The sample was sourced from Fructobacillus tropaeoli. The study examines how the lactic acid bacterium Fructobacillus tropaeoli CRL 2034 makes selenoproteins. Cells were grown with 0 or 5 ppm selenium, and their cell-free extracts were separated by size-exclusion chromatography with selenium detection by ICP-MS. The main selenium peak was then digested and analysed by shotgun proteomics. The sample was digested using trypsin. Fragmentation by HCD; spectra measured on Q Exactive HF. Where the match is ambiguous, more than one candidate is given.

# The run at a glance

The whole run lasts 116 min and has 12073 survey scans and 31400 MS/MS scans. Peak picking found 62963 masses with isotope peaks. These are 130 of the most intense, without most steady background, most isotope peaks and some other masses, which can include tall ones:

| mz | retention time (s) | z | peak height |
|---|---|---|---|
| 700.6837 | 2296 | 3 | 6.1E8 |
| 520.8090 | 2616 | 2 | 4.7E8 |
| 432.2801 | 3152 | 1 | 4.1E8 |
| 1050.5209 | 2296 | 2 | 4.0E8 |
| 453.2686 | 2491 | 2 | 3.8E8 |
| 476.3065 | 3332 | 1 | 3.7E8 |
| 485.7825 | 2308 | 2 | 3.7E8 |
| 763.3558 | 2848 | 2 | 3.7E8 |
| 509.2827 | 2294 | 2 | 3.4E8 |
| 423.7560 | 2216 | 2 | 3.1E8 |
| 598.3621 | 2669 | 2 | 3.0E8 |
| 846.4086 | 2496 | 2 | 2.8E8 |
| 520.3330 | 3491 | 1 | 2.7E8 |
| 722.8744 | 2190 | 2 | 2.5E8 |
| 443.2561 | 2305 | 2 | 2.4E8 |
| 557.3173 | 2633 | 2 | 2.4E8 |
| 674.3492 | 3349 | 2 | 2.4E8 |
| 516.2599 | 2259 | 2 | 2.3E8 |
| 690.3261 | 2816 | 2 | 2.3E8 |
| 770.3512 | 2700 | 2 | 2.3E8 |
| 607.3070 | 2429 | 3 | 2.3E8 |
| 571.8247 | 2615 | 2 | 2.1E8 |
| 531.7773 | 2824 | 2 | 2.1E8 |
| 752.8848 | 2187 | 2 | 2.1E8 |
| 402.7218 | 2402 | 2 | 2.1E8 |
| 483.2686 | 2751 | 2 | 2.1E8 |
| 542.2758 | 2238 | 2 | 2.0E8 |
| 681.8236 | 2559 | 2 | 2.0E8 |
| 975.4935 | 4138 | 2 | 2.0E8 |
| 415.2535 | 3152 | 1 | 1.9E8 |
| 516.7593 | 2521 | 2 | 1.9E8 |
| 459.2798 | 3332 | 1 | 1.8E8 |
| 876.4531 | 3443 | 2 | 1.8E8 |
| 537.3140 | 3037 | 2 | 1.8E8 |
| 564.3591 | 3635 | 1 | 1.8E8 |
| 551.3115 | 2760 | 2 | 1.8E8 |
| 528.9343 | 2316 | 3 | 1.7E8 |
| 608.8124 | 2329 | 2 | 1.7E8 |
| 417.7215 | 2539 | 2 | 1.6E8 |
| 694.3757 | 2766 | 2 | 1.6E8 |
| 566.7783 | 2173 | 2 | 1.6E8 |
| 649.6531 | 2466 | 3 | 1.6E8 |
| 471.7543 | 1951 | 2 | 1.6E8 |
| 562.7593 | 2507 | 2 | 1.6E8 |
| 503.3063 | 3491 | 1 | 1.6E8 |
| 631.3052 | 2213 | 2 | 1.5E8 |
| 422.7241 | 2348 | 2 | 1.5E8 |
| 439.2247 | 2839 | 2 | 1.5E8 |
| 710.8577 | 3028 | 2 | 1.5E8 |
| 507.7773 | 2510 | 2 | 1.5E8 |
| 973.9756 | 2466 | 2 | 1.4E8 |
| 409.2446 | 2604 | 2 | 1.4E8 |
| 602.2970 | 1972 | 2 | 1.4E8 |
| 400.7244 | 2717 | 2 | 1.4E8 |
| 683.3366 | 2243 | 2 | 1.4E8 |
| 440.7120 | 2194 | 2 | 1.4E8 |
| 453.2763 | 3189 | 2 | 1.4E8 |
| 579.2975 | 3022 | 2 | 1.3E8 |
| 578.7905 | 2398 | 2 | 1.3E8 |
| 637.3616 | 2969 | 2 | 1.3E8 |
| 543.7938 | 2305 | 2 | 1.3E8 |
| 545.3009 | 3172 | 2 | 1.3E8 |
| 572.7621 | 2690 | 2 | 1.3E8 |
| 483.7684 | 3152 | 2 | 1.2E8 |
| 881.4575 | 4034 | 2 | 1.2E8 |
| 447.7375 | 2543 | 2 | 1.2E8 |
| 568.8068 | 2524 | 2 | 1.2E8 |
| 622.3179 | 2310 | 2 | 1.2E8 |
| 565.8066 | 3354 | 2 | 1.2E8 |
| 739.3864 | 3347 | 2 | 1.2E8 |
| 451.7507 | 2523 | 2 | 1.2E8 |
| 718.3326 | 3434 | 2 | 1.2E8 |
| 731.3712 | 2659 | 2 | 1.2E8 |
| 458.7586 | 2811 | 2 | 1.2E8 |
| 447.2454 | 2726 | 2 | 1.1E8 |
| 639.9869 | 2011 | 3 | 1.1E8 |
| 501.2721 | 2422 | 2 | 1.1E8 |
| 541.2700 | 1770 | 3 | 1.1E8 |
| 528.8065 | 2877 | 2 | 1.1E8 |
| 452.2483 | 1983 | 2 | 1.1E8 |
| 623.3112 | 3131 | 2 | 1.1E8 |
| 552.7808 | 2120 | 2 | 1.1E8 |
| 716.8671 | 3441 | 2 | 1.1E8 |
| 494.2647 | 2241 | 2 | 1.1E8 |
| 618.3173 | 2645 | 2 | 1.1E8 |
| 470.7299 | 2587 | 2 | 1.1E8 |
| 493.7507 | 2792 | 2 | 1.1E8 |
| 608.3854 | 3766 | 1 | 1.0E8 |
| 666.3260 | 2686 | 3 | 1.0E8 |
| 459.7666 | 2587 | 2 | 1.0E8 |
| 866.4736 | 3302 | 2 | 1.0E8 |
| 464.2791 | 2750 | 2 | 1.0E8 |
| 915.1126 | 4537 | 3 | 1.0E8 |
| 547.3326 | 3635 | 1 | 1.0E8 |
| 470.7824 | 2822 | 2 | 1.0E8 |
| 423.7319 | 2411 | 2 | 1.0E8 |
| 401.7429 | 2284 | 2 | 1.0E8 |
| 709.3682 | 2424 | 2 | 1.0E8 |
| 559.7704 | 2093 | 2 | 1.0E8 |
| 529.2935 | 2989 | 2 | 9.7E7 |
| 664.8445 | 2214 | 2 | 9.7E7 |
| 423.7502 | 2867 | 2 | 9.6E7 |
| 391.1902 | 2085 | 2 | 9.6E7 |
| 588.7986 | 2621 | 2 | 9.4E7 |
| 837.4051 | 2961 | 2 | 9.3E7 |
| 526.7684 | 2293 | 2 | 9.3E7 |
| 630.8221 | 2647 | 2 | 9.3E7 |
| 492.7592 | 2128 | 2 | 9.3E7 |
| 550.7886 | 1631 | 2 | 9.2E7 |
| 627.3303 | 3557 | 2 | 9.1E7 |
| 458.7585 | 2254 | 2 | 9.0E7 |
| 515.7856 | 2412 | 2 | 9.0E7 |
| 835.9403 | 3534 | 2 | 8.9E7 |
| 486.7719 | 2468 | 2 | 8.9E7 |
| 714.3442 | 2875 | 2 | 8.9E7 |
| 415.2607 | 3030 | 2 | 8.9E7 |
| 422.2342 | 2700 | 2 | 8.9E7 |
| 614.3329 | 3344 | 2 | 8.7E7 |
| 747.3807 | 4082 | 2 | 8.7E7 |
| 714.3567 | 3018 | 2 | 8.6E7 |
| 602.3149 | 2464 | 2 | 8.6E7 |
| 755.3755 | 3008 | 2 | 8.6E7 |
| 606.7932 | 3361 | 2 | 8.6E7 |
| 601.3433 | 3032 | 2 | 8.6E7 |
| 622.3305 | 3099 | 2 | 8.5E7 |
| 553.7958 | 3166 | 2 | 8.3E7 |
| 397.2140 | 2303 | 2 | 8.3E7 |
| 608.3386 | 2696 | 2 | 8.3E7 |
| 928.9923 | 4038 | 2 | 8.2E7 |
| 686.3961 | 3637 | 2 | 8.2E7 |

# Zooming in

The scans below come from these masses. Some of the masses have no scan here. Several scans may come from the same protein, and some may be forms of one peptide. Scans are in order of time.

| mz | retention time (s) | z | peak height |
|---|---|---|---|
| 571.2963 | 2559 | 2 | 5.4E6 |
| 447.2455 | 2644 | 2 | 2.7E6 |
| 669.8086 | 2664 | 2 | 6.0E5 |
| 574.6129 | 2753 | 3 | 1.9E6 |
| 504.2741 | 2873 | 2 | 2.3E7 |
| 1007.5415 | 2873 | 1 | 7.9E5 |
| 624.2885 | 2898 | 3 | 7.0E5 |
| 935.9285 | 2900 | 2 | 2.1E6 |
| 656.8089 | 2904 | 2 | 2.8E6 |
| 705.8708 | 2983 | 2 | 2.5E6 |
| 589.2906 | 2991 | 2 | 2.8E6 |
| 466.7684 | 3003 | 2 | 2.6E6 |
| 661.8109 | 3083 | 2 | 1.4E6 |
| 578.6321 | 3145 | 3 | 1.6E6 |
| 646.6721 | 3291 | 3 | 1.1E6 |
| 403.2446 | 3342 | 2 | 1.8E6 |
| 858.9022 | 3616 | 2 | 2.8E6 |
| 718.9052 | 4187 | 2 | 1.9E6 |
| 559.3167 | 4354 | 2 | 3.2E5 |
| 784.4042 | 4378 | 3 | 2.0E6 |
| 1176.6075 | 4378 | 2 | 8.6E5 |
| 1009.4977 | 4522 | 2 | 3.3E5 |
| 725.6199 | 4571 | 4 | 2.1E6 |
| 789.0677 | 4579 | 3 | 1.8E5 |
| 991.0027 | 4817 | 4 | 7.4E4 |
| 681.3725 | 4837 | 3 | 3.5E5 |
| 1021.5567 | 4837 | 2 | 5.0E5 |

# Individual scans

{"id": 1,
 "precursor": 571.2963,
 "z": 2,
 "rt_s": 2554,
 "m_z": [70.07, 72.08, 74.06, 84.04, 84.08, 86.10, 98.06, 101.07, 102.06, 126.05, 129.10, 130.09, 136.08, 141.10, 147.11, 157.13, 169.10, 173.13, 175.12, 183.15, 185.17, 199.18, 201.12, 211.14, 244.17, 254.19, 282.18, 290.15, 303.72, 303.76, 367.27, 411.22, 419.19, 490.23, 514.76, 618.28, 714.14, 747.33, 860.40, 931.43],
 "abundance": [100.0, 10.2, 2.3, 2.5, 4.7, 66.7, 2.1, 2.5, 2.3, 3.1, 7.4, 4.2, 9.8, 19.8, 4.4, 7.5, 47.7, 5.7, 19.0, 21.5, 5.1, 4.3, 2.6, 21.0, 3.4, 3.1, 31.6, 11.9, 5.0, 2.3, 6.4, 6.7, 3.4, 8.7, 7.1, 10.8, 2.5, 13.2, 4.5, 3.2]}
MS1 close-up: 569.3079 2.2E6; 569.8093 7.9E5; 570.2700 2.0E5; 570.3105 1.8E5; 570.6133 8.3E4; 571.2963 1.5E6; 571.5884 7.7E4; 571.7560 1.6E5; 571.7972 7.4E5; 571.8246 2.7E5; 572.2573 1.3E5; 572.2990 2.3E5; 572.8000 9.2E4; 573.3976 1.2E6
Top candidate: LPAIEQAEDR, 99%
Source protein: Carbamoyl phosphate synthase large chain (carB, A0ABM9MYW1)
Annotated peaks: 175.12 y(1), 290.15 y(2), 419.19 y(3), 490.23 y(4), 618.28 y(5), 747.33 y(6), 514.76 y(9)(2+), 211.14 b(2), 282.18 b(3), 183.15 a(2), 254.19 a(3), 141.10 int. PA-28, 169.10 int. PA, 411.22 int. PAIE, 70.07 immonium P, 84.04 immonium E-18, 86.10 immonium L/I, 101.07 immonium Q, 102.06 immonium E

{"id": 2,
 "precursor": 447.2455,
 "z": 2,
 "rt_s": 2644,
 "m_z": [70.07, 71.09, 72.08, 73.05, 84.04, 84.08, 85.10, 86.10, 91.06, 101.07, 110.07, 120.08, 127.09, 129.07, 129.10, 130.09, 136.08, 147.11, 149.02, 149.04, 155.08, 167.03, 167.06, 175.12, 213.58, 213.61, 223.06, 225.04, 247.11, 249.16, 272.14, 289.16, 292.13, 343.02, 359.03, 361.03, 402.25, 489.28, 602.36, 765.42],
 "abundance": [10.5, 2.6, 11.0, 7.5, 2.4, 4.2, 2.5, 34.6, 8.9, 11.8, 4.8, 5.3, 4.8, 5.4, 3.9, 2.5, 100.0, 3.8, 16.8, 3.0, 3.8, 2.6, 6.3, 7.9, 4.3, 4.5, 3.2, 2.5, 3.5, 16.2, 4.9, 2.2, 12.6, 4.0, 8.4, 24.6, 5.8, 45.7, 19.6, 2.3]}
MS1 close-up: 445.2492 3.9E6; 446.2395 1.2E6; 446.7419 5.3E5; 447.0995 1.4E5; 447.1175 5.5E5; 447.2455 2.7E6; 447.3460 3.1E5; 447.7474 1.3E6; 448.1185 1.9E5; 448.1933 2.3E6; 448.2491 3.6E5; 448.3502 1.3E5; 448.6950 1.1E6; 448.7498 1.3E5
Top candidate: GAYISLNR, 99%
Source protein: DUF448 family (YlxR) (FTRO_0011410, A0A3F3H0C3)
Annotated peaks: 175.12 y(1), 289.16 y(2), 402.25 y(3), 489.28 y(4), 602.36 y(5), 765.42 y(6), 129.07 b(2), 292.13 b(3), 272.14 y(2)-17, 101.07 a(2), 86.10 immonium L/I, 136.08 immonium Y

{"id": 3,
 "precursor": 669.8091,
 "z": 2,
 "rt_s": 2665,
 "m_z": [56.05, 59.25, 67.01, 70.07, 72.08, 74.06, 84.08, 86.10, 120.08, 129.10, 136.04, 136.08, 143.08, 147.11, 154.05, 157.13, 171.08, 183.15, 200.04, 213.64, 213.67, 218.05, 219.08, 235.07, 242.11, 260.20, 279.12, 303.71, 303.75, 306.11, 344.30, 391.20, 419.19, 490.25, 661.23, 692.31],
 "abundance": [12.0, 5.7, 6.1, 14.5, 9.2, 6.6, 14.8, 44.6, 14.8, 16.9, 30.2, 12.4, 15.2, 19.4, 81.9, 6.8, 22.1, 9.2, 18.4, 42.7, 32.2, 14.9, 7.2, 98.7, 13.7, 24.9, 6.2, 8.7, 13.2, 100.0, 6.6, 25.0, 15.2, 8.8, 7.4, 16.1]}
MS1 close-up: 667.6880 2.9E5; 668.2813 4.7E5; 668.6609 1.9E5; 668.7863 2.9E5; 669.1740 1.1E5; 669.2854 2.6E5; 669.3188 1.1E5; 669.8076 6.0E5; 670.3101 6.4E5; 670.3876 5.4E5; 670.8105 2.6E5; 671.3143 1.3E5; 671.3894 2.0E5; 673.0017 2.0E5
Top candidate: SM(+15.99)AIIDSDDDLK, 99%
Source protein: Carbamoyl phosphate synthase large chain (carB, A0ABM9MYW1)
Annotated peaks: 147.11 y(1), 260.20 y(2), 490.25 y(4), 692.31 y(6), 235.07 b(2), 306.11 b(3), 419.19 b(4), 129.10 y(1)-18, 171.08 b(2)-64, 242.11 b(3)-64, 391.20 a(4), 219.08 int. M(+15.99)A, 84.08 immonium K-17, 86.10 immonium L/I

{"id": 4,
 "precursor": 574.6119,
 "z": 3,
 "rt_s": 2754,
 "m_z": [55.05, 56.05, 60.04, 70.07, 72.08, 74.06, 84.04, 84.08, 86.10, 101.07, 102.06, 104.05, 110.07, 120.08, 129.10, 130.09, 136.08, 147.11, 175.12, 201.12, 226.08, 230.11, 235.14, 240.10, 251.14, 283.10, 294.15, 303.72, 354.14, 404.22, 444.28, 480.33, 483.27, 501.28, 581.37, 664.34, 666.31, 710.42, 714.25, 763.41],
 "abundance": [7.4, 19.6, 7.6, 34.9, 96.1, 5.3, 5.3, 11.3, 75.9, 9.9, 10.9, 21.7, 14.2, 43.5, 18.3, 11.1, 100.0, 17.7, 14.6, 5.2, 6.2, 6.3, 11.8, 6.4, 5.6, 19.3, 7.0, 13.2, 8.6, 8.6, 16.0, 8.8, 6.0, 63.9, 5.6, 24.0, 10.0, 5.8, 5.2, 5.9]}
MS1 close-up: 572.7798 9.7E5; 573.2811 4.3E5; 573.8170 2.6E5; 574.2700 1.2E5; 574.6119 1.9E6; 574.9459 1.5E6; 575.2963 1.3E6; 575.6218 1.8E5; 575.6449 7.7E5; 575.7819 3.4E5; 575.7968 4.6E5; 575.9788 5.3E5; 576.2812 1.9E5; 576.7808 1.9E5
Top candidate: SGIHSGDSFAVYPTQR, 90%
Source protein: Carbamoyl phosphate synthase large chain (carB, A0ABM9MYW1)
Annotated peaks: 175.12 y(1), 404.22 y(3), 501.28 y(4), 251.14 y(4)(2+), 664.34 y(5), 763.41 y(6), 483.27 y(4)-18, 60.04 a(1), 230.11 int. TQ, 70.07 immonium P, 72.08 immonium V, 74.06 immonium T, 84.04 immonium Q-17, 86.10 immonium L/I, 101.07 immonium Q, 110.07 immonium H, 120.08 immonium F, 136.08 immonium Y

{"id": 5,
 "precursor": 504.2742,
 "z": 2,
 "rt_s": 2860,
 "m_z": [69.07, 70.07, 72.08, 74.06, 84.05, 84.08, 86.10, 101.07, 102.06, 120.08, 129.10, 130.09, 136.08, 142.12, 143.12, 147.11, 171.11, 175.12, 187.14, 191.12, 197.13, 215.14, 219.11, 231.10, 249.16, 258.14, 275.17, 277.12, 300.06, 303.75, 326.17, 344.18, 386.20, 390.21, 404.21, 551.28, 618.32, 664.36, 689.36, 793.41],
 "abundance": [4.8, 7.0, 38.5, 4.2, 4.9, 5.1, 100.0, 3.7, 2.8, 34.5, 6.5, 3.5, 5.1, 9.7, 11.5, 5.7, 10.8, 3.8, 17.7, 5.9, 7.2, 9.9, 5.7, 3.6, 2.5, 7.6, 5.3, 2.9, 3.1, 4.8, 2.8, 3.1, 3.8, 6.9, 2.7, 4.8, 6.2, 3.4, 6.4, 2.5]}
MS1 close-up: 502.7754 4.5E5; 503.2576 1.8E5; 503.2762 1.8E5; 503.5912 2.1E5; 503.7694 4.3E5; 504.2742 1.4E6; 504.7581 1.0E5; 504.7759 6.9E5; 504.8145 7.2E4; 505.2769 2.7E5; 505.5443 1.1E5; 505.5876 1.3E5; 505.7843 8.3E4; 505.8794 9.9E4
Top candidate: ITELFEQK, 99%
Source protein: 3-dehydroquinate dehydratase (AroD) (R53137_KAKDMLNK_00641, A0ABM9MSP3)
Annotated peaks: 147.11 y(1), 275.17 y(2), 404.21 y(3), 551.28 y(4), 664.36 y(5), 793.41 y(6), 215.14 b(2), 344.18 b(3), 129.10 y(1)-18, 130.09 y(1)-17, 258.14 y(2)-17, 386.20 y(3)-18, 197.13 b(2)-18, 326.17 b(3)-18, 187.14 a(2), 231.10 int. TE, 277.12 int. FE, 74.06 immonium T, 84.05 immonium E-18, 84.08 immonium K-17, 86.10 immonium L/I, 101.07 immonium Q, 102.06 immonium E, 120.08 immonium F

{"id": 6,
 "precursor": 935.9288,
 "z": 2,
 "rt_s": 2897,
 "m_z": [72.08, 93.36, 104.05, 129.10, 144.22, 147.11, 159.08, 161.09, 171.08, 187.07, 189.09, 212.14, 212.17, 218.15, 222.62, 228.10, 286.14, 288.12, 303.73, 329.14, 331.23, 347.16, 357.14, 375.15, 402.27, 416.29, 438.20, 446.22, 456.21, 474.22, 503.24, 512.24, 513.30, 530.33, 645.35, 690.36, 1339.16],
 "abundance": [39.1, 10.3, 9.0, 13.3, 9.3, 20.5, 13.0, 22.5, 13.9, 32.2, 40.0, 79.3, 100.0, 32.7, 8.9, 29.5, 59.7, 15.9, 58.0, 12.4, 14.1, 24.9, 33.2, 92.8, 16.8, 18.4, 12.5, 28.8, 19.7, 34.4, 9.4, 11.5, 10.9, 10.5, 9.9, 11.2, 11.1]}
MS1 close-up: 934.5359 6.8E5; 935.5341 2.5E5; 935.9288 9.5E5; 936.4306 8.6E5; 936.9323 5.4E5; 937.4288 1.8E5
Top candidate: STGEVMGTADNYDQALAK, 99%
Source protein: Carbamoyl phosphate synthase large chain (carB, A0ABM9MYW1)
Annotated peaks: 147.11 y(1), 218.15 y(2), 331.23 y(3), 402.27 y(4), 530.33 y(5), 645.35 y(6), 189.09 b(2), 375.15 b(4), 474.22 b(5), 129.10 y(1)-18, 513.30 y(5)-17, 171.08 b(2)-18, 228.10 b(3)-18, 357.14 b(4)-18, 456.21 b(5)-18, 161.09 a(2), 347.16 a(4), 446.22 a(5), 159.08 int. TG, 187.07 int. GE, 286.14 int. GEV, 288.12 int. TGE, 72.08 immonium V, 104.05 immonium M

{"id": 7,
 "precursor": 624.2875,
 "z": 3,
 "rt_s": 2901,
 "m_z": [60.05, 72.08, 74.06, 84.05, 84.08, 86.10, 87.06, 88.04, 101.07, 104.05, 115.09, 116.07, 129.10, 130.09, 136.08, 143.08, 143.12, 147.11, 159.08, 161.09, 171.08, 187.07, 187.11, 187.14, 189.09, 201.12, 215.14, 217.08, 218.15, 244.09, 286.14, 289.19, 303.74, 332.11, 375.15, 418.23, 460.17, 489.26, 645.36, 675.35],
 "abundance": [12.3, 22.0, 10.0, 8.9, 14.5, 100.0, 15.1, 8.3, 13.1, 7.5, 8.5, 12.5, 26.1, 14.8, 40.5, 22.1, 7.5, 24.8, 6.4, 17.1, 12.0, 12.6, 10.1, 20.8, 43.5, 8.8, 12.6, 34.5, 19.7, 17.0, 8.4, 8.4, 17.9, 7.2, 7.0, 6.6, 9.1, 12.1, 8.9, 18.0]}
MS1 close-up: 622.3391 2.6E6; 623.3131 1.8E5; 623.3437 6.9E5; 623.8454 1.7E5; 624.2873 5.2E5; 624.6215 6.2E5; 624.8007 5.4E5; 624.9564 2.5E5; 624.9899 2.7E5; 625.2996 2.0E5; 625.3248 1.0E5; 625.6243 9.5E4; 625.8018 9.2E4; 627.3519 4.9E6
The same neutral mass as scan 6, in a different charge state and at about the same time. Shared peaks include scan 6's b(2), b(4), y(1), y(2) and y(6).
Top candidate: STGEVMGTADNYDQALAK, 90%
Source protein: Carbamoyl phosphate synthase large chain (carB, A0ABM9MYW1)
Annotated peaks: 147.11 y(1), 74.06 y(1)(2+), 218.15 y(2), 645.36 y(6), 189.09 b(2), 375.15 b(4), 129.10 y(1)-18, 130.09 y(1)-17, 201.12 y(2)-17, 171.08 b(2)-18, 60.05 a(1), 161.09 a(2), 159.08 int. TG, 187.07 int. GE, 244.09 int. DQ, 286.14 int. GEV, 72.08 immonium V, 84.05 immonium E-18, 84.08 immonium K-17, 86.10 immonium L/I, 87.06 immonium N, 88.04 immonium D, 101.07 immonium Q, 104.05 immonium M, 136.08 immonium Y
Likely co-fragmented peptide: SEDQIWAEAAK, 2+, precursor 624.30. Ions: 217.08 b(2), 289.19 y(3), 332.11 b(3), 418.23 y(4), 460.17 b(4), 489.26 y(5), 675.35 y(6)

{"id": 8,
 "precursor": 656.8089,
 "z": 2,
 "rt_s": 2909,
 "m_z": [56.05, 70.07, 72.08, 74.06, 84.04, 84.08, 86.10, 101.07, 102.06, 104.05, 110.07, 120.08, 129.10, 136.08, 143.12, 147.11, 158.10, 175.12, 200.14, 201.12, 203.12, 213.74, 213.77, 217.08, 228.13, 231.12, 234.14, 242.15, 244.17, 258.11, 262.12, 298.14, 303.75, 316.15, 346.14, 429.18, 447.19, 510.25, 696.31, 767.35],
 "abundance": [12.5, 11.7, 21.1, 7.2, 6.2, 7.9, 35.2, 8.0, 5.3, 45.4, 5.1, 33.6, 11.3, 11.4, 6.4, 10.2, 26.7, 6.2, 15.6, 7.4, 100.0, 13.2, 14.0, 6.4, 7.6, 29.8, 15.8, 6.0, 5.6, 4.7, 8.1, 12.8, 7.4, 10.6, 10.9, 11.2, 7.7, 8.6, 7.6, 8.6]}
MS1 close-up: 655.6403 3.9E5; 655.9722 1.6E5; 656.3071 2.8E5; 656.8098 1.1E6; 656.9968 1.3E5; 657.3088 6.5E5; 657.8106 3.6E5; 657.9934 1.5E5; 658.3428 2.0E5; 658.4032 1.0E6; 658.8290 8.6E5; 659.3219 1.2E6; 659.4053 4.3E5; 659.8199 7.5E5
Top candidate: MVDTVAGEFESK, 99%
Source protein: Carbamoyl phosphate synthase large chain (carB, A0ABM9MYW1)
Annotated peaks: 147.11 y(1), 234.14 y(2), 510.25 y(4), 696.31 y(6), 767.35 y(7), 231.12 b(2), 346.14 b(3), 447.19 b(4), 129.10 y(1)-18, 429.18 b(4)-18, 203.12 a(2), 201.12 int. TV, 217.08 int. DT, 228.13 int. VAG, 258.11 int. AGE, 298.14 int. VDT-18, 316.15 int. VDT, 72.08 immonium V, 74.06 immonium T, 84.04 immonium E-18, 84.08 immonium K-17, 102.06 immonium E, 104.05 immonium M, 120.08 immonium F

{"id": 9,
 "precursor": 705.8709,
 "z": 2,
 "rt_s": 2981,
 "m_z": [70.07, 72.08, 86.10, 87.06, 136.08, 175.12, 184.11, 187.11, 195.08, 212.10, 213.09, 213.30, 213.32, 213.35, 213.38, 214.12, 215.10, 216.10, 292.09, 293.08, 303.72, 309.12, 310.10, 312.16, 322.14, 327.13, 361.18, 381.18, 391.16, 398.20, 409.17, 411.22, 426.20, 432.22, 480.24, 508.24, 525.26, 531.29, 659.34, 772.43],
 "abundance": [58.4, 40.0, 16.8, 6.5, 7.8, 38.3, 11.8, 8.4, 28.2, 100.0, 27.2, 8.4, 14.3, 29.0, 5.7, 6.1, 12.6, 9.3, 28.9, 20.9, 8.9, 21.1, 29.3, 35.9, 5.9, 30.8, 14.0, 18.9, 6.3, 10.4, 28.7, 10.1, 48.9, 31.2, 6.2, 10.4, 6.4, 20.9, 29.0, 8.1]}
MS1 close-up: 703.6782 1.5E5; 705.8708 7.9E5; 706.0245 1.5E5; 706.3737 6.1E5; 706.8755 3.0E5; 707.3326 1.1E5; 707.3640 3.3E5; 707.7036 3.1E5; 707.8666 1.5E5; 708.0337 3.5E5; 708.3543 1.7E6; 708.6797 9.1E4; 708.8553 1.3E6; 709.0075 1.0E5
Top candidate: NPDVVNLQVAADR, 99%
Source protein: 3-dehydroquinate dehydratase (AroD) (R53137_KAKDMLNK_00641, A0ABM9MSP3)
Annotated peaks: 175.12 y(1), 361.18 y(3), 432.22 y(4), 531.29 y(5), 659.34 y(6), 772.43 y(7), 212.10 b(2), 327.13 b(3), 426.20 b(4), 525.26 b(5), 195.08 b(2)-17, 309.12 b(3)-18, 310.10 b(3)-17, 409.17 b(4)-17, 508.24 b(5)-17, 87.06 a(1), 184.11 a(2), 398.20 a(4), 187.11 int. DV-28, 213.09 int. PD, 214.12 int. VN, 215.10 int. DV, 312.16 int. PDV, 411.22 int. PDVV, 70.07 immonium P, 72.08 immonium V, 86.10 immonium L/I

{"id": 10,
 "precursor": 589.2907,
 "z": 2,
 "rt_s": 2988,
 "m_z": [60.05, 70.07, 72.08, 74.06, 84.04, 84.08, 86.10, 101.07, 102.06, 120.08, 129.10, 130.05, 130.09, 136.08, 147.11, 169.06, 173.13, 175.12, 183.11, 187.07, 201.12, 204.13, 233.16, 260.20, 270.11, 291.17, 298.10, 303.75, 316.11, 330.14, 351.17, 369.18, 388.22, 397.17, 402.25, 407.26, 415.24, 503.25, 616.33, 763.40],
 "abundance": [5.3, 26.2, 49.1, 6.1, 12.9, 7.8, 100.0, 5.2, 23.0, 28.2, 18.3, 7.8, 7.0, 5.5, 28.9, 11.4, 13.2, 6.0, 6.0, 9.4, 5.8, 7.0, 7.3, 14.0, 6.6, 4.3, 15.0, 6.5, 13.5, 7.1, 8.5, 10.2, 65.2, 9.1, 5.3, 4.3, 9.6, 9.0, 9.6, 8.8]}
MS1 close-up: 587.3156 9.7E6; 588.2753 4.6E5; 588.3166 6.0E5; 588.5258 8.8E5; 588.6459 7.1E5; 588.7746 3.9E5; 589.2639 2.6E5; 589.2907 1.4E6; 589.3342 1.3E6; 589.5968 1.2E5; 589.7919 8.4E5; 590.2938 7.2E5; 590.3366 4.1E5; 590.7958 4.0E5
Top candidate: EGEVFLDPSGK, 99%
Source protein: DUF448 family (YlxR) (FTRO_0011410, A0A3F3H0C3)
Annotated peaks: 147.11 y(1), 204.13 y(2), 291.17 y(3), 388.22 y(4), 503.25 y(5), 616.33 y(6), 763.40 y(7), 187.07 b(2), 316.11 b(3), 129.10 y(1)-18, 130.09 y(1)-17, 169.06 b(2)-18, 298.10 b(3)-18, 397.17 b(4)-18, 102.06 a(1), 60.05 immonium S, 70.07 immonium P, 72.08 immonium V, 84.04 immonium E-18, 84.08 immonium K-17, 86.10 immonium L/I, 120.08 immonium F

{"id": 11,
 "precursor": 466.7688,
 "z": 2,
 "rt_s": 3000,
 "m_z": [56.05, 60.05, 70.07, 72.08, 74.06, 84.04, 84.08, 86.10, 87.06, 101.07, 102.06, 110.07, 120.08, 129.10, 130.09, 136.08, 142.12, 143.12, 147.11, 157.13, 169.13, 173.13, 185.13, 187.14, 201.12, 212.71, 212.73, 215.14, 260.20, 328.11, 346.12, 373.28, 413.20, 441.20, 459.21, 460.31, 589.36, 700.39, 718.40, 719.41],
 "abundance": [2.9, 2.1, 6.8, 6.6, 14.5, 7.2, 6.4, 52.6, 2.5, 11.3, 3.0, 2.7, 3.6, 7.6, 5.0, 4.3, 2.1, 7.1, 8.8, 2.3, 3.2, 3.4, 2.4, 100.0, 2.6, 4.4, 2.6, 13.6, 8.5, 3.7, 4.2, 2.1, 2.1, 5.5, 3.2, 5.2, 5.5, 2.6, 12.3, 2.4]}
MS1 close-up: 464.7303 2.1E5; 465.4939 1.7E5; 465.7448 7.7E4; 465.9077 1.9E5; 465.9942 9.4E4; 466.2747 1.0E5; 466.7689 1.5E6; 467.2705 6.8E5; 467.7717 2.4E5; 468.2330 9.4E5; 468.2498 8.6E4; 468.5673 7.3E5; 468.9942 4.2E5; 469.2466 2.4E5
Top candidate: TLEESLLK, 99%
Source protein: Carbamoyl phosphate synthase large chain (carB, A0ABM9MYW1)
Annotated peaks: 147.11 y(1), 260.20 y(2), 373.28 y(3), 460.31 y(4), 589.36 y(5), 718.40 y(6), 215.14 b(2), 129.10 y(1)-18, 130.09 y(1)-17, 700.39 y(6)-18, 74.06 a(1), 187.14 a(2), 173.13 int. SL-28, 201.12 int. SL, 328.11 int. EES-18, 346.12 int. EES, 459.21 int. LEES, 60.05 immonium S, 84.04 immonium E-18, 84.08 immonium K-17, 86.10 immonium L/I, 102.06 immonium E

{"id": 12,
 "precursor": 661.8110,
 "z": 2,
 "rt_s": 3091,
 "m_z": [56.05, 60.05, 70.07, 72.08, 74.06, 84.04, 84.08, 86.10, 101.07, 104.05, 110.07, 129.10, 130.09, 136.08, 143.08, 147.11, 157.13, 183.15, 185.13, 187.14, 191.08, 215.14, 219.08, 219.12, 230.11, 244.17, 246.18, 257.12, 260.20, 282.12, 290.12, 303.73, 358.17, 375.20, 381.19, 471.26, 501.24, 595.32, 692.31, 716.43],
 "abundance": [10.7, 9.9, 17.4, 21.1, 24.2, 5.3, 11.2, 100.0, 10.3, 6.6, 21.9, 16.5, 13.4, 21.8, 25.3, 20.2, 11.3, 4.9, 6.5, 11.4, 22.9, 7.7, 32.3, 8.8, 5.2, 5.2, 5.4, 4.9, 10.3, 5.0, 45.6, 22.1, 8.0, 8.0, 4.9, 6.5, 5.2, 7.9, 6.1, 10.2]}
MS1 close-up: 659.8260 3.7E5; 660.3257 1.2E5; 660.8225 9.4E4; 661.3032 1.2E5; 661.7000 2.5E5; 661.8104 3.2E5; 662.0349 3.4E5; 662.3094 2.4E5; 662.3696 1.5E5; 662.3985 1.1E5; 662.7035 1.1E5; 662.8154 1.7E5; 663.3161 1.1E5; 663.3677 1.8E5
Relative to scan 3, the neutral mass is about 16.00 Da lighter. Shared peaks include that scan's y(1), y(2) and y(6). Moved by the same mass: scan 3's b(2) to 219.08, b(3) to 290.12.
Top candidate: SMAIIDSDDDLK, 90%
Source protein: Carbamoyl phosphate synthase large chain (carB, A0ABM9MYW1)
Annotated peaks: 147.11 y(1), 260.20 y(2), 692.31 y(6), 219.08 b(2), 290.12 b(3), 129.10 y(1)-18, 130.09 y(1)-17, 60.05 a(1), 191.08 a(2), 157.13 int. AI-28, 185.13 int. AI, 84.08 immonium K-17, 86.10 immonium L/I, 104.05 immonium M

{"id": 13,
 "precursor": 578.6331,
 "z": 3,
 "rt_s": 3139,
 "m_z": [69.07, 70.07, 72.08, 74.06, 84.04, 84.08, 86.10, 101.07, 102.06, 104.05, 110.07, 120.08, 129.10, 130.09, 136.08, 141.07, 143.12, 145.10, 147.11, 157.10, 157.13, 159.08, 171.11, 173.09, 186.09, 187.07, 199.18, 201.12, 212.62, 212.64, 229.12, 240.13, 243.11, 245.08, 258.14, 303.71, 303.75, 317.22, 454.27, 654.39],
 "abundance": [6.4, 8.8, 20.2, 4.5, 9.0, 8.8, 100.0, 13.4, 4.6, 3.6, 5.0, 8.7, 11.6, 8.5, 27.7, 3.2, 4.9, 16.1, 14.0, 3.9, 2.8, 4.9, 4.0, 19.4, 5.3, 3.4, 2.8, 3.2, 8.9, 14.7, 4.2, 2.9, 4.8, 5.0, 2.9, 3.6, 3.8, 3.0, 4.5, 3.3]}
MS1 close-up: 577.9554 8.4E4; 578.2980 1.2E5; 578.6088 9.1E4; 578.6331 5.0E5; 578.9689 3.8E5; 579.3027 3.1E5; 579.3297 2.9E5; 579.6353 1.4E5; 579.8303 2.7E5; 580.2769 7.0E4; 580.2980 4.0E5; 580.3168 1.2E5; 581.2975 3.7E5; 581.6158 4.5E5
Top candidate: IGQGVEFDYATVHAVK, 90%
Source protein: Carbamoyl phosphate synthase large chain (carB, A0ABM9MYW1)
Annotated peaks: 147.11 y(1), 74.06 y(1)(2+), 317.22 y(3), 454.27 y(4), 654.39 y(6), 171.11 b(2), 129.10 y(1)-18, 130.09 y(1)-17, 143.12 a(2), 145.10 int. AT-28, 157.10 int. GV, 173.09 int. AT, 186.09 int. GQ, 201.12 int. TV, 229.12 int. VE, 243.11 int. GQG, 72.08 immonium V, 84.04 immonium E-18, 84.08 immonium K-17, 86.10 immonium L/I, 101.07 immonium Q, 102.06 immonium E, 110.07 immonium H, 120.08 immonium F, 136.08 immonium Y

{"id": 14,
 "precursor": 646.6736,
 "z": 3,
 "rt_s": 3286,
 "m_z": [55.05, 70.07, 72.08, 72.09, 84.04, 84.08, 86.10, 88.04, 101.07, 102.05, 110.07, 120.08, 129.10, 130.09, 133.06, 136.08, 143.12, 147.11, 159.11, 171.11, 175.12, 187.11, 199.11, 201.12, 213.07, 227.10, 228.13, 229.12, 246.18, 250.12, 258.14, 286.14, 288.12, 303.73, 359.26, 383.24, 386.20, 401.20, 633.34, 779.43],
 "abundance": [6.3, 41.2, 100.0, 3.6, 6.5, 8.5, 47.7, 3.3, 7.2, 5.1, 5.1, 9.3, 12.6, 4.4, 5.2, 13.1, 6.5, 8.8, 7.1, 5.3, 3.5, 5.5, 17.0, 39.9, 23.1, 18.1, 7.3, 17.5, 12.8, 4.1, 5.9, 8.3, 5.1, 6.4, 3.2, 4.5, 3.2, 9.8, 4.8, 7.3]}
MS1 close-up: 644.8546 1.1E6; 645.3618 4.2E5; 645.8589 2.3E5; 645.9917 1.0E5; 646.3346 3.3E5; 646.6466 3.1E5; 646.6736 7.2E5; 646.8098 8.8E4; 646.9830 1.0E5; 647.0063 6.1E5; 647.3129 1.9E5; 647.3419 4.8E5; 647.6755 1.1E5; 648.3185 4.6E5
Top candidate: DLGYQSGLVPEPAEVHVK, 90%
Source protein: Carbamoyl phosphate synthase large chain (carB, A0ABM9MYW1)
Annotated peaks: 147.11 y(1), 246.18 y(2), 383.24 y(3), 779.43 y(7), 229.12 b(2), 286.14 b(3), 129.10 y(1)-18, 130.09 y(1)-17, 88.04 a(1), 201.12 a(2), 258.14 a(3), 143.12 int. LG-28, 171.11 int. LG, 199.11 int. PE-28, 227.10 int. PE, 386.20 int. QSGL, 70.07 immonium P, 72.08 immonium V, 84.04 immonium E-18, 84.08 immonium K-17, 86.10 immonium L/I, 101.07 immonium Q, 102.05 immonium E, 110.07 immonium H, 136.08 immonium Y

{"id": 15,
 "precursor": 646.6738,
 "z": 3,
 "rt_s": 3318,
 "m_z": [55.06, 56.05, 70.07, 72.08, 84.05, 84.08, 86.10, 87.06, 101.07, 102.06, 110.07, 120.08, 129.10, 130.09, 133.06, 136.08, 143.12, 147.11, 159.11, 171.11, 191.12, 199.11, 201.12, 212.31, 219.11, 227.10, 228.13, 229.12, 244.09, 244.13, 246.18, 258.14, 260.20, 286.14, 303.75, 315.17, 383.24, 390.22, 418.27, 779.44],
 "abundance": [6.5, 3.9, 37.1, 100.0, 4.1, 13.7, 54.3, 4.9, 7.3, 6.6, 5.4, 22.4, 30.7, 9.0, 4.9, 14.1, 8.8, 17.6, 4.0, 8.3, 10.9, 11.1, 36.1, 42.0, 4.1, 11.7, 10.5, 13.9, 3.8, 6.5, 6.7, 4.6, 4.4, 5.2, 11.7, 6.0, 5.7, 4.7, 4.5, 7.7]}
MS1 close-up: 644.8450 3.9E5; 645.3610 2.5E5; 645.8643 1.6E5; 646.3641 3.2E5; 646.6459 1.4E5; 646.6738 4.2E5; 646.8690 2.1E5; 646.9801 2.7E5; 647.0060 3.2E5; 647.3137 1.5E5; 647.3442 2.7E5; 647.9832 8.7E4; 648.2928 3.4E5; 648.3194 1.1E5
Same precursor as scan 14. Shared peaks include scan 14's b(2), b(3), y(1), y(2), y(3) and y(7).
Top candidate: DLGYQSGLVPEPAEVHVK, 90%
Source protein: Carbamoyl phosphate synthase large chain (carB, A0ABM9MYW1)
Annotated peaks: 147.11 y(1), 246.18 y(2), 383.24 y(3), 779.44 y(7), 390.22 y(7)(2+), 229.12 b(2), 286.14 b(3), 129.10 y(1)-18, 130.09 y(1)-17, 201.12 a(2), 258.14 a(3), 143.12 int. LG-28, 171.11 int. LG, 199.11 int. PE-28, 227.10 int. PE, 70.07 immonium P, 72.08 immonium V, 84.05 immonium E-18, 84.08 immonium K-17, 86.10 immonium L/I, 101.07 immonium Q, 102.06 immonium E, 110.07 immonium H, 136.08 immonium Y

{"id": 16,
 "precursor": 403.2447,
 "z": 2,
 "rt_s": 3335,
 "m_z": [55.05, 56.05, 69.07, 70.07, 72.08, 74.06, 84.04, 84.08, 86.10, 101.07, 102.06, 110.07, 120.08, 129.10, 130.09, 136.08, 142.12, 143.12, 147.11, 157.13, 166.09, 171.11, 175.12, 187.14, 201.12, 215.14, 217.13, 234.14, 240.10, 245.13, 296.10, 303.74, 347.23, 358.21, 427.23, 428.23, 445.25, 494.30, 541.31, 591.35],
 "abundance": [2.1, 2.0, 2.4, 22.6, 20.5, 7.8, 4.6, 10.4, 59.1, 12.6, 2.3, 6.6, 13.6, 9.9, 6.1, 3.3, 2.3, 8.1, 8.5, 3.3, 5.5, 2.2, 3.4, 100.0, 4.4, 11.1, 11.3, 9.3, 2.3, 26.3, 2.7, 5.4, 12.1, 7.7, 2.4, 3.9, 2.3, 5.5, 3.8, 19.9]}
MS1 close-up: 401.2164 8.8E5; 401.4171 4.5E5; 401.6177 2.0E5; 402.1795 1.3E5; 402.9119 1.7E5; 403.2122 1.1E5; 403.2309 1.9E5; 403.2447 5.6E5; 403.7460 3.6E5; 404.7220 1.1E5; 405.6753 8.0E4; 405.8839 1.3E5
Top candidate: TLPFLSK, 99%
Source protein: Carbamoyl phosphate synthase large chain (carB, A0ABM9MYW1)
Annotated peaks: 147.11 y(1), 234.14 y(2), 347.23 y(3), 494.30 y(4), 591.35 y(5), 215.14 b(2), 129.10 y(1)-18, 130.09 y(1)-17, 74.06 a(1), 187.14 a(2), 201.12 int. LS, 217.13 int. PF-28, 245.13 int. PF, 358.21 int. LPF, 445.25 int. PFLS, 70.07 immonium P, 84.08 immonium K-17, 86.10 immonium L/I, 120.08 immonium F

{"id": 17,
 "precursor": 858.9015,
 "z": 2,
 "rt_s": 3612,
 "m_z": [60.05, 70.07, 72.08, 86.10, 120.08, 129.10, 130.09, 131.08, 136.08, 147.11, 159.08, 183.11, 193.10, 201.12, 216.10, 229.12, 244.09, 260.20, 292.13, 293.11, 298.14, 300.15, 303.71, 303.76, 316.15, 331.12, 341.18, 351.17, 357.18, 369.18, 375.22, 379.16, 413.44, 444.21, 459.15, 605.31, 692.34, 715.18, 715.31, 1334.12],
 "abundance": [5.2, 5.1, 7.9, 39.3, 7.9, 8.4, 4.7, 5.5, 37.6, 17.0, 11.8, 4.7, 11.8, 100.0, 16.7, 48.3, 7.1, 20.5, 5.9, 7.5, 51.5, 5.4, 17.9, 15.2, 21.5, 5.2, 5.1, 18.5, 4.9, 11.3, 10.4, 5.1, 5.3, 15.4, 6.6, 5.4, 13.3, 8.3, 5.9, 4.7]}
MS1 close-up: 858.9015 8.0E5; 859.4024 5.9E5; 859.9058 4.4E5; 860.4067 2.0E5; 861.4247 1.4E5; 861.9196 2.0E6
Top candidate: DLSAGYFDGVSTEDLK, 99%
Source protein: Carbamoyl phosphate synthase large chain (carB, A0ABM9MYW1)
Annotated peaks: 147.11 y(1), 260.20 y(2), 375.22 y(3), 605.31 y(5), 692.34 y(6), 229.12 b(2), 316.15 b(3), 444.21 b(5), 129.10 y(1)-18, 130.09 y(1)-17, 298.14 b(3)-18, 369.18 b(4)-18, 201.12 a(2), 131.08 int. SA-28, 159.08 int. SA, 216.10 int. SAG, 292.13 int. AGY, 379.16 int. SAGY, 60.05 immonium S, 72.08 immonium V, 86.10 immonium L/I, 120.08 immonium F, 136.08 immonium Y

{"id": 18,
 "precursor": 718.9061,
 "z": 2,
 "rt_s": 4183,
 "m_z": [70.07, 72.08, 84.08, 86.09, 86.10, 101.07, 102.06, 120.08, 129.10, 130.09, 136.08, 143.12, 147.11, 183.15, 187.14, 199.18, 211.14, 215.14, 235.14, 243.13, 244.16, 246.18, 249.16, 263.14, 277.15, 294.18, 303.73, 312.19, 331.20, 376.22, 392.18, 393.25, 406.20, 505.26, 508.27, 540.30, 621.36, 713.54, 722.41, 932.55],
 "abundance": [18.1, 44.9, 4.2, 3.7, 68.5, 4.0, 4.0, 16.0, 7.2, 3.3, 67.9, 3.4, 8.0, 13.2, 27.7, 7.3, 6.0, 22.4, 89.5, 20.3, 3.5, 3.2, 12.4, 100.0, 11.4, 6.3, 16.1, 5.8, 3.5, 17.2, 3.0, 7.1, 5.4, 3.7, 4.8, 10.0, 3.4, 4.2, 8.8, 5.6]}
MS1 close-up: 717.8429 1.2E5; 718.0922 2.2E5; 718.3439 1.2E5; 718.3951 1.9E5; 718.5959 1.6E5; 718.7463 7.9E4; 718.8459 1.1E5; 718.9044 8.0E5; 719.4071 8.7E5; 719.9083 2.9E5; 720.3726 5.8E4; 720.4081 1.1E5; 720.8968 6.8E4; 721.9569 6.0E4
Top candidate: VYLEPITLDFVK, 99%
Source protein: Carbamoyl phosphate synthase large chain (carB, A0ABM9MYW1)
Annotated peaks: 147.11 y(1), 246.18 y(2), 393.25 y(3), 508.27 y(4), 621.36 y(5), 722.41 y(6), 932.55 y(8), 263.14 b(2), 376.22 b(3), 505.26 b(4), 129.10 y(1)-18, 130.09 y(1)-17, 235.14 a(2), 183.15 int. PI-28, 187.14 int. IT-28, 211.14 int. PI, 215.14 int. IT, 243.13 int. LE, 249.16 int. YL-28, 277.15 int. YL, 294.18 int. PIT-18, 312.19 int. PIT, 406.20 int. YLE, 540.30 int. PITLD, 70.07 immonium P, 72.08 immonium V, 84.08 immonium K-17, 86.10 immonium L/I, 102.06 immonium E, 120.08 immonium F, 136.08 immonium Y

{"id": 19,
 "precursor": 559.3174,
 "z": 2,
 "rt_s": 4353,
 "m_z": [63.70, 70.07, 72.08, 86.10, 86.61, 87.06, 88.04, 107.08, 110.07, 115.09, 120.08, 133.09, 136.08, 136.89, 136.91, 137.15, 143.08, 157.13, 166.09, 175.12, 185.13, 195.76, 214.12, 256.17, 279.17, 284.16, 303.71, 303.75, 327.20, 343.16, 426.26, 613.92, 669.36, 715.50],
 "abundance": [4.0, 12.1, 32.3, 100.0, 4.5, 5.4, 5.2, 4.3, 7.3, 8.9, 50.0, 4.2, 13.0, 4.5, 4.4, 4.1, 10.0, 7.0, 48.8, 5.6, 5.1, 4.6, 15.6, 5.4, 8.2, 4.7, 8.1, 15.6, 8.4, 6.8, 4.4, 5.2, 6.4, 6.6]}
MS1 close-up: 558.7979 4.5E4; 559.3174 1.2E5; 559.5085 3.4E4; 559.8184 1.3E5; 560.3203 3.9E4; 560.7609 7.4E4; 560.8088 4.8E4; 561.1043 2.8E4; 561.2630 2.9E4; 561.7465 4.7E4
Top candidate: AAAIVNEVALF, 99%
Source protein: Carbamoyl phosphate synthase large chain (carB, A0ABM9MYW1)
Annotated peaks: 166.09 y(1), 279.17 y(2), 143.08 b(2), 214.12 b(3), 327.20 b(4), 669.36 b(7), 115.09 a(2), 157.13 int. AI-28, 185.13 int. AI, 343.16 int. VNE, 72.08 immonium V, 86.10 immonium L/I, 87.06 immonium N, 120.08 immonium F

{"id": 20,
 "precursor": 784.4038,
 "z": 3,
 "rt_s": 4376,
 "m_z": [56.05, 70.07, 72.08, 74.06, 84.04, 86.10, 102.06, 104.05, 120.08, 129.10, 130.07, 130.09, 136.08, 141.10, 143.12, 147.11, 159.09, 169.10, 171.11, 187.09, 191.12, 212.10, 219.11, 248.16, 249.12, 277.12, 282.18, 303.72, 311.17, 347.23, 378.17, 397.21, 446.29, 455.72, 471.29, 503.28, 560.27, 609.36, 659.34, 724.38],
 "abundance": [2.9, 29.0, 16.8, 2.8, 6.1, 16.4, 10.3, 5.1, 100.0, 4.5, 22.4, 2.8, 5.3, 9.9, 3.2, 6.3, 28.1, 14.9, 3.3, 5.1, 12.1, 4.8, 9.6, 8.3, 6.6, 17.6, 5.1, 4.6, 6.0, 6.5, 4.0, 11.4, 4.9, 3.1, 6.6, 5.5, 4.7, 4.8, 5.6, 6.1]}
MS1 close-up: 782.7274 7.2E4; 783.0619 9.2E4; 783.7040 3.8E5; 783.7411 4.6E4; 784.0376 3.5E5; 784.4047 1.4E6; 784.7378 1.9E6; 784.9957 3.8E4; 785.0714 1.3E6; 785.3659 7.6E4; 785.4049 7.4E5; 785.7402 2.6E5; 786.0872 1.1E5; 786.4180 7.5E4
Top candidate: NPVTQTTWAAFEPALDYVVTK, 90%
Source protein: Carbamoyl phosphate synthase large chain (carB, A0ABM9MYW1)
Annotated peaks: 147.11 y(1), 74.06 y(1)(2+), 248.16 y(2), 347.23 y(3), 446.29 y(4), 609.36 y(5), 724.38 y(6), 503.28 y(9)(2+), 212.10 b(2), 311.17 b(3), 129.10 y(1)-18, 130.09 y(1)-17, 141.10 int. PA-28, 169.10 int. PA, 191.12 int. AF-28, 219.11 int. AF, 249.12 int. FE-28, 277.12 int. FE, 282.18 int. PAL, 378.17 int. DYV, 397.21 int. PALD, 560.27 int. PALDY, 659.34 int. PALDYV, 70.07 immonium P, 72.08 immonium V, 84.04 immonium E-18, 86.10 immonium L/I, 102.06 immonium E, 120.08 immonium F, 136.08 immonium Y, 159.09 immonium W

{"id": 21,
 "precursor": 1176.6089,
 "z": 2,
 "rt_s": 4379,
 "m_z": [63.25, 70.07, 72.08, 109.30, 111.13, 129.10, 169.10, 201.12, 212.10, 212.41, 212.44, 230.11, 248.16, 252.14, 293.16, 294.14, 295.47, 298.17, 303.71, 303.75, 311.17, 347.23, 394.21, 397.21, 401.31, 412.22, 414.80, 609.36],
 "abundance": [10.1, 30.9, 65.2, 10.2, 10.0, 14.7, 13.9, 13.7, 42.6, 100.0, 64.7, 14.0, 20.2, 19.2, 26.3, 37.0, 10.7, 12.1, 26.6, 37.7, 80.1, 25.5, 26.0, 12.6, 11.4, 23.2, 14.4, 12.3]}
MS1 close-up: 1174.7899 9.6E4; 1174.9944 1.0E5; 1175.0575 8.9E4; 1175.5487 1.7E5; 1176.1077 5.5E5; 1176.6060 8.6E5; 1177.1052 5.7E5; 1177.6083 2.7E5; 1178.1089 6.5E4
Top candidate: NPVTQTTWAAFEPALDYVVTK with an M+1 precursor, 80%; alternatively something else, 20%
Source protein: Carbamoyl phosphate synthase large chain (carB, A0ABM9MYW1), if the peptide is right
Annotated peaks: 248.16 y(2), 347.23 y(3), 609.36 y(5), 212.10 b(2), 311.17 b(3), 412.22 b(4), 129.10 y(1)-18, 293.16 b(3)-18, 294.14 b(3)-17, 394.21 b(4)-18, 169.10 int. PA, 201.12 int. VT, 230.11 int. TQ, 298.17 int. PVT, 397.21 int. PALD, 70.07 immonium P, 72.08 immonium V

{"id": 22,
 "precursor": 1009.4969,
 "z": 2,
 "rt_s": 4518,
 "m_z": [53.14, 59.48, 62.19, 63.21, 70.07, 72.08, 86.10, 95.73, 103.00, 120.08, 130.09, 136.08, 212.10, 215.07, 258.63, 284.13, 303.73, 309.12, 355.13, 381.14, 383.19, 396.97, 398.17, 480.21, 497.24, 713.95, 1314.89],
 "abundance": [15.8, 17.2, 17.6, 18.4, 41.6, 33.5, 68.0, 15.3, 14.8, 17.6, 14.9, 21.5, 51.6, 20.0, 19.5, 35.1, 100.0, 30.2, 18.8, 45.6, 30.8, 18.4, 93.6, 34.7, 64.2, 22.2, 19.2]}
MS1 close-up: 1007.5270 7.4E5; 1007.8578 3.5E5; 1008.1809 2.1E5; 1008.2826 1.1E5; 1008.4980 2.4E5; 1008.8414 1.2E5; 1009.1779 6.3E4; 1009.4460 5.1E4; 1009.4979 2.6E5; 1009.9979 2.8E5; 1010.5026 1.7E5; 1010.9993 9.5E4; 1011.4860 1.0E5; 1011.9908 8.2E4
Top candidate: NPDAVIWQADAIVDEFSK, 60%; alternatively something else, 40%
Source protein: 3-dehydroquinate dehydratase (AroD) (R53137_KAKDMLNK_00641, A0ABM9MSP3), if the peptide is right
Annotated peaks: 212.10 b(2), 398.17 b(4), 497.24 b(5), 130.09 y(1)-17, 309.12 b(3)-18, 381.14 b(4)-17, 480.21 b(5)-17, 284.13 int. PDA, 383.19 int. PDAV, 70.07 immonium P, 72.08 immonium V, 86.10 immonium L/I, 120.08 immonium F

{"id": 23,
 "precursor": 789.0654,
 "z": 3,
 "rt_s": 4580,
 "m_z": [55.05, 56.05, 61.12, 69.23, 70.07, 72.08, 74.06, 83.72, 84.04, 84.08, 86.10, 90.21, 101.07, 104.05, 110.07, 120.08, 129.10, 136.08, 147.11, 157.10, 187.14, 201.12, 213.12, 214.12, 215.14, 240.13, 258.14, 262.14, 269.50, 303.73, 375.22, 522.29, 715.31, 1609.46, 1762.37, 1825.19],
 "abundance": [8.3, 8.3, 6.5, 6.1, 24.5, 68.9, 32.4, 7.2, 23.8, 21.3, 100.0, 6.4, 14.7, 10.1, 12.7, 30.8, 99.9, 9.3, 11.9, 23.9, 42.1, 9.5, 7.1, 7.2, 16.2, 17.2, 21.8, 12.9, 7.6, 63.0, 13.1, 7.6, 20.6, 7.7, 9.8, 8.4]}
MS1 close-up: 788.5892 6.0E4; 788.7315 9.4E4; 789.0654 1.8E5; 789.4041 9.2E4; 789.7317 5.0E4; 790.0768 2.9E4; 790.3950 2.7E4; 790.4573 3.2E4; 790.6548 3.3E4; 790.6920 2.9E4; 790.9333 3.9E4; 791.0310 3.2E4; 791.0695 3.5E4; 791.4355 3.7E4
Top candidate: GVTIEEIHDITQMDLFFLDK with an M+1 precursor, 90%
Source protein: Carbamoyl phosphate synthase large chain (carB, A0ABM9MYW1)
Annotated peaks: 147.11 y(1), 74.06 y(1)(2+), 262.14 y(2), 375.22 y(3), 522.29 y(4), 157.10 b(2), 258.14 b(3), 240.13 b(3)-18, 129.10 a(2), 187.14 int. TI-28, 201.12 int. VT, 215.14 int. TI, 72.08 immonium V, 84.04 immonium E-18, 84.08 immonium K-17, 86.10 immonium L/I, 101.07 immonium Q, 104.05 immonium M, 110.07 immonium H, 120.08 immonium F

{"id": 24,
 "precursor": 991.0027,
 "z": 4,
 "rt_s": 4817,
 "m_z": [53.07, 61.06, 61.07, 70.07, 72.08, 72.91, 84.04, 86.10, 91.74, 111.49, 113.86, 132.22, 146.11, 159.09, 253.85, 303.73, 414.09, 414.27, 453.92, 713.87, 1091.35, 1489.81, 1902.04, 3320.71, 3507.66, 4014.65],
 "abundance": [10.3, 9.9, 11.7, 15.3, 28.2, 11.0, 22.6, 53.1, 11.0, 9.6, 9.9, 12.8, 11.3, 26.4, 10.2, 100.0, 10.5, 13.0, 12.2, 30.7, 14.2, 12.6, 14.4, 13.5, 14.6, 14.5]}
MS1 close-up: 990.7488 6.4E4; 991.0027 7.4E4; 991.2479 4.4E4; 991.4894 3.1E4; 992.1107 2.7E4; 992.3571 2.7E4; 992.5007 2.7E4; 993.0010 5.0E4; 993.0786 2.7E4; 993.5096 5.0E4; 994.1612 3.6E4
Top candidate: no peptide assigned

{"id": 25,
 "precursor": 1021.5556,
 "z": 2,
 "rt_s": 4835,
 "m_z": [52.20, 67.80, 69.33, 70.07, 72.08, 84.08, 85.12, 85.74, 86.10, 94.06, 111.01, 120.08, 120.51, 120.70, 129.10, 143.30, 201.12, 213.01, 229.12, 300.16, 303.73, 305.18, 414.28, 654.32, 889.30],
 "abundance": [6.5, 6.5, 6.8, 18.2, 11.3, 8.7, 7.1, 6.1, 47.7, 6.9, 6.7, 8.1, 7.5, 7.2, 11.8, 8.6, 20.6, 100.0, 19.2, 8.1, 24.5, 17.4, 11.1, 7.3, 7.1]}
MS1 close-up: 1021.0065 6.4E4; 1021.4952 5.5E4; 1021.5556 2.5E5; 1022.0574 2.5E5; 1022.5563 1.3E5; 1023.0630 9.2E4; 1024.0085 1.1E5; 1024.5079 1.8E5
Top candidate: DLADSGILQELNIELLGTK, 60%; alternatively something else, 40%
Source protein: Carbamoyl phosphate synthase large chain (carB, A0ABM9MYW1), if the peptide is right
Annotated peaks: 305.18 y(3), 229.12 b(2), 300.16 b(3), 129.10 y(1)-18, 654.32 b(7)-18, 201.12 a(2), 84.08 immonium K-17, 86.10 immonium L/I

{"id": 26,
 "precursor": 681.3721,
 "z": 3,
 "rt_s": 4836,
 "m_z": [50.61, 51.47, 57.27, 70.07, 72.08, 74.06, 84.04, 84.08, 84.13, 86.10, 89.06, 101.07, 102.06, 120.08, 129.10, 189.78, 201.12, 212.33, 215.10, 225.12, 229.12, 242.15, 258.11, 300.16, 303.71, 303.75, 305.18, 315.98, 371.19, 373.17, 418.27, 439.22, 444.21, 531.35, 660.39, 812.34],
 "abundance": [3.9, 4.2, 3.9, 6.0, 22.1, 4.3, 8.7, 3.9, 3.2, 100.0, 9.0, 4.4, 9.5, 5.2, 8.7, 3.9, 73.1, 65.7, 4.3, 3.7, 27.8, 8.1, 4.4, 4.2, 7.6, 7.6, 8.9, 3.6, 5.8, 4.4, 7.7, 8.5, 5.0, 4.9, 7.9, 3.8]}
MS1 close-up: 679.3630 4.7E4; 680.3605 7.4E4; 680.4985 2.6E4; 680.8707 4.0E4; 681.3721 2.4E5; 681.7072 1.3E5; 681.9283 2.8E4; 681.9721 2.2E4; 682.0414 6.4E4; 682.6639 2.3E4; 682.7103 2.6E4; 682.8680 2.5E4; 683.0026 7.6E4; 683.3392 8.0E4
Top candidate: DLADSGILQELNIELLGTK, 90%
Source protein: Carbamoyl phosphate synthase large chain (carB, A0ABM9MYW1)
Annotated peaks: 74.06 y(1)(2+), 305.18 y(3), 418.27 y(4), 531.35 y(5), 660.39 y(6), 229.12 b(2), 300.16 b(3), 129.10 y(1)-18, 201.12 a(2), 242.15 int. LQ, 258.11 int. QE, 371.19 int. LQE, 373.17 int. DSGI, 84.04 immonium E-18, 84.08 immonium K-17, 86.10 immonium L/I, 101.07 immonium Q, 102.06 immonium E

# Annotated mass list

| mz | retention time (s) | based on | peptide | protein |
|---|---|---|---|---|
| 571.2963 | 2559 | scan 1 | LPAIEQAEDR | carB |
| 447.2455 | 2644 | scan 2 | GAYISLNR | DUF448 family (YlxR) (A0A3F3H0C3) |
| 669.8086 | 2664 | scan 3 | SM(+15.99)AIIDSDDDLK | carB |
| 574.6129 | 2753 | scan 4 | SGIHSGDSFAVYPTQR | carB |
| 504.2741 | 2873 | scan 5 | ITELFEQK | 3-dehydroquinate dehydratase (AroD) (A0ABM9MSP3) |
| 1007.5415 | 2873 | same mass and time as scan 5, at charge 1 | ITELFEQK | 3-dehydroquinate dehydratase (AroD) (A0ABM9MSP3) |
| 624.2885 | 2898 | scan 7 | STGEVMGTADNYDQALAK | carB |
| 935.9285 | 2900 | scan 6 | STGEVMGTADNYDQALAK | carB |
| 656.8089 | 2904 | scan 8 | MVDTVAGEFESK | carB |
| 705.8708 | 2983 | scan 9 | NPDVVNLQVAADR | 3-dehydroquinate dehydratase (AroD) (A0ABM9MSP3) |
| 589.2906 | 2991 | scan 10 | EGEVFLDPSGK | DUF448 family (YlxR) (A0A3F3H0C3) |
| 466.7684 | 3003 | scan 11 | TLEESLLK | carB |
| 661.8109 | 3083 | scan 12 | SMAIIDSDDDLK | carB |
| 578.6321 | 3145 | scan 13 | IGQGVEFDYATVHAVK | carB |
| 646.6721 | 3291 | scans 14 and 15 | DLGYQSGLVPEPAEVHVK | carB |
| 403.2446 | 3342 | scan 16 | TLPFLSK | carB |
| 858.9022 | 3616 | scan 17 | DLSAGYFDGVSTEDLK | carB |
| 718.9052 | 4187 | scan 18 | VYLEPITLDFVK | carB |
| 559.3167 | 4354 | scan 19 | AAAIVNEVALF | carB |
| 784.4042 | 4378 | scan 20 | NPVTQTTWAAFEPALDYVVTK | carB |
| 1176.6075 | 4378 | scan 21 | NPVTQTTWAAFEPALDYVVTK with an M+1 precursor (uncertain) | carB, if the peptide is right |
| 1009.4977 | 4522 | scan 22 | NPDAVIWQADAIVDEFSK (uncertain) | 3-dehydroquinate dehydratase (AroD) (A0ABM9MSP3), if the peptide is right |
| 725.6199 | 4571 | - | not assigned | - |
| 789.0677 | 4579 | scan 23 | GVTIEEIHDITQMDLFFLDK with an M+1 precursor | carB |
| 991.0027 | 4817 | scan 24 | not assigned | - |
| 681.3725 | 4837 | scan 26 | DLADSGILQELNIELLGTK | carB |
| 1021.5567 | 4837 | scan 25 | DLADSGILQELNIELLGTK (uncertain) | carB, if the peptide is right |

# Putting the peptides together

- Scans 1, 3, 4, 6, 7, 8, 11, 12, 13, 14, 15, 16, 17, 18, 19, 20, 23 and 26: 15 peptides of Carbamoyl phosphate synthase large chain (carB, A0ABM9MYW1). These scans cover residues 64-75, 101-129, 336-356, 388-395, 406-421, 442-461, 521-532, 564-579, 716-727, 776-791, 840-846, 867-884, 906-923 and 1019-1029 of its 1056 residues. Scans 21 and 25 may belong here too.
- Scans 2 and 10: 2 peptides of DUF448 family (YlxR) (FTRO_0011410, A0A3F3H0C3). These scans cover residues 31-41 and 46-53 of its 99 residues.
- Scans 5 and 9: 2 peptides of 3-dehydroquinate dehydratase (AroD) (R53137_KAKDMLNK_00641, A0ABM9MSP3). These scans cover residues 3-10 and 213-225 of its 297 residues. Scan 22 may belong here too.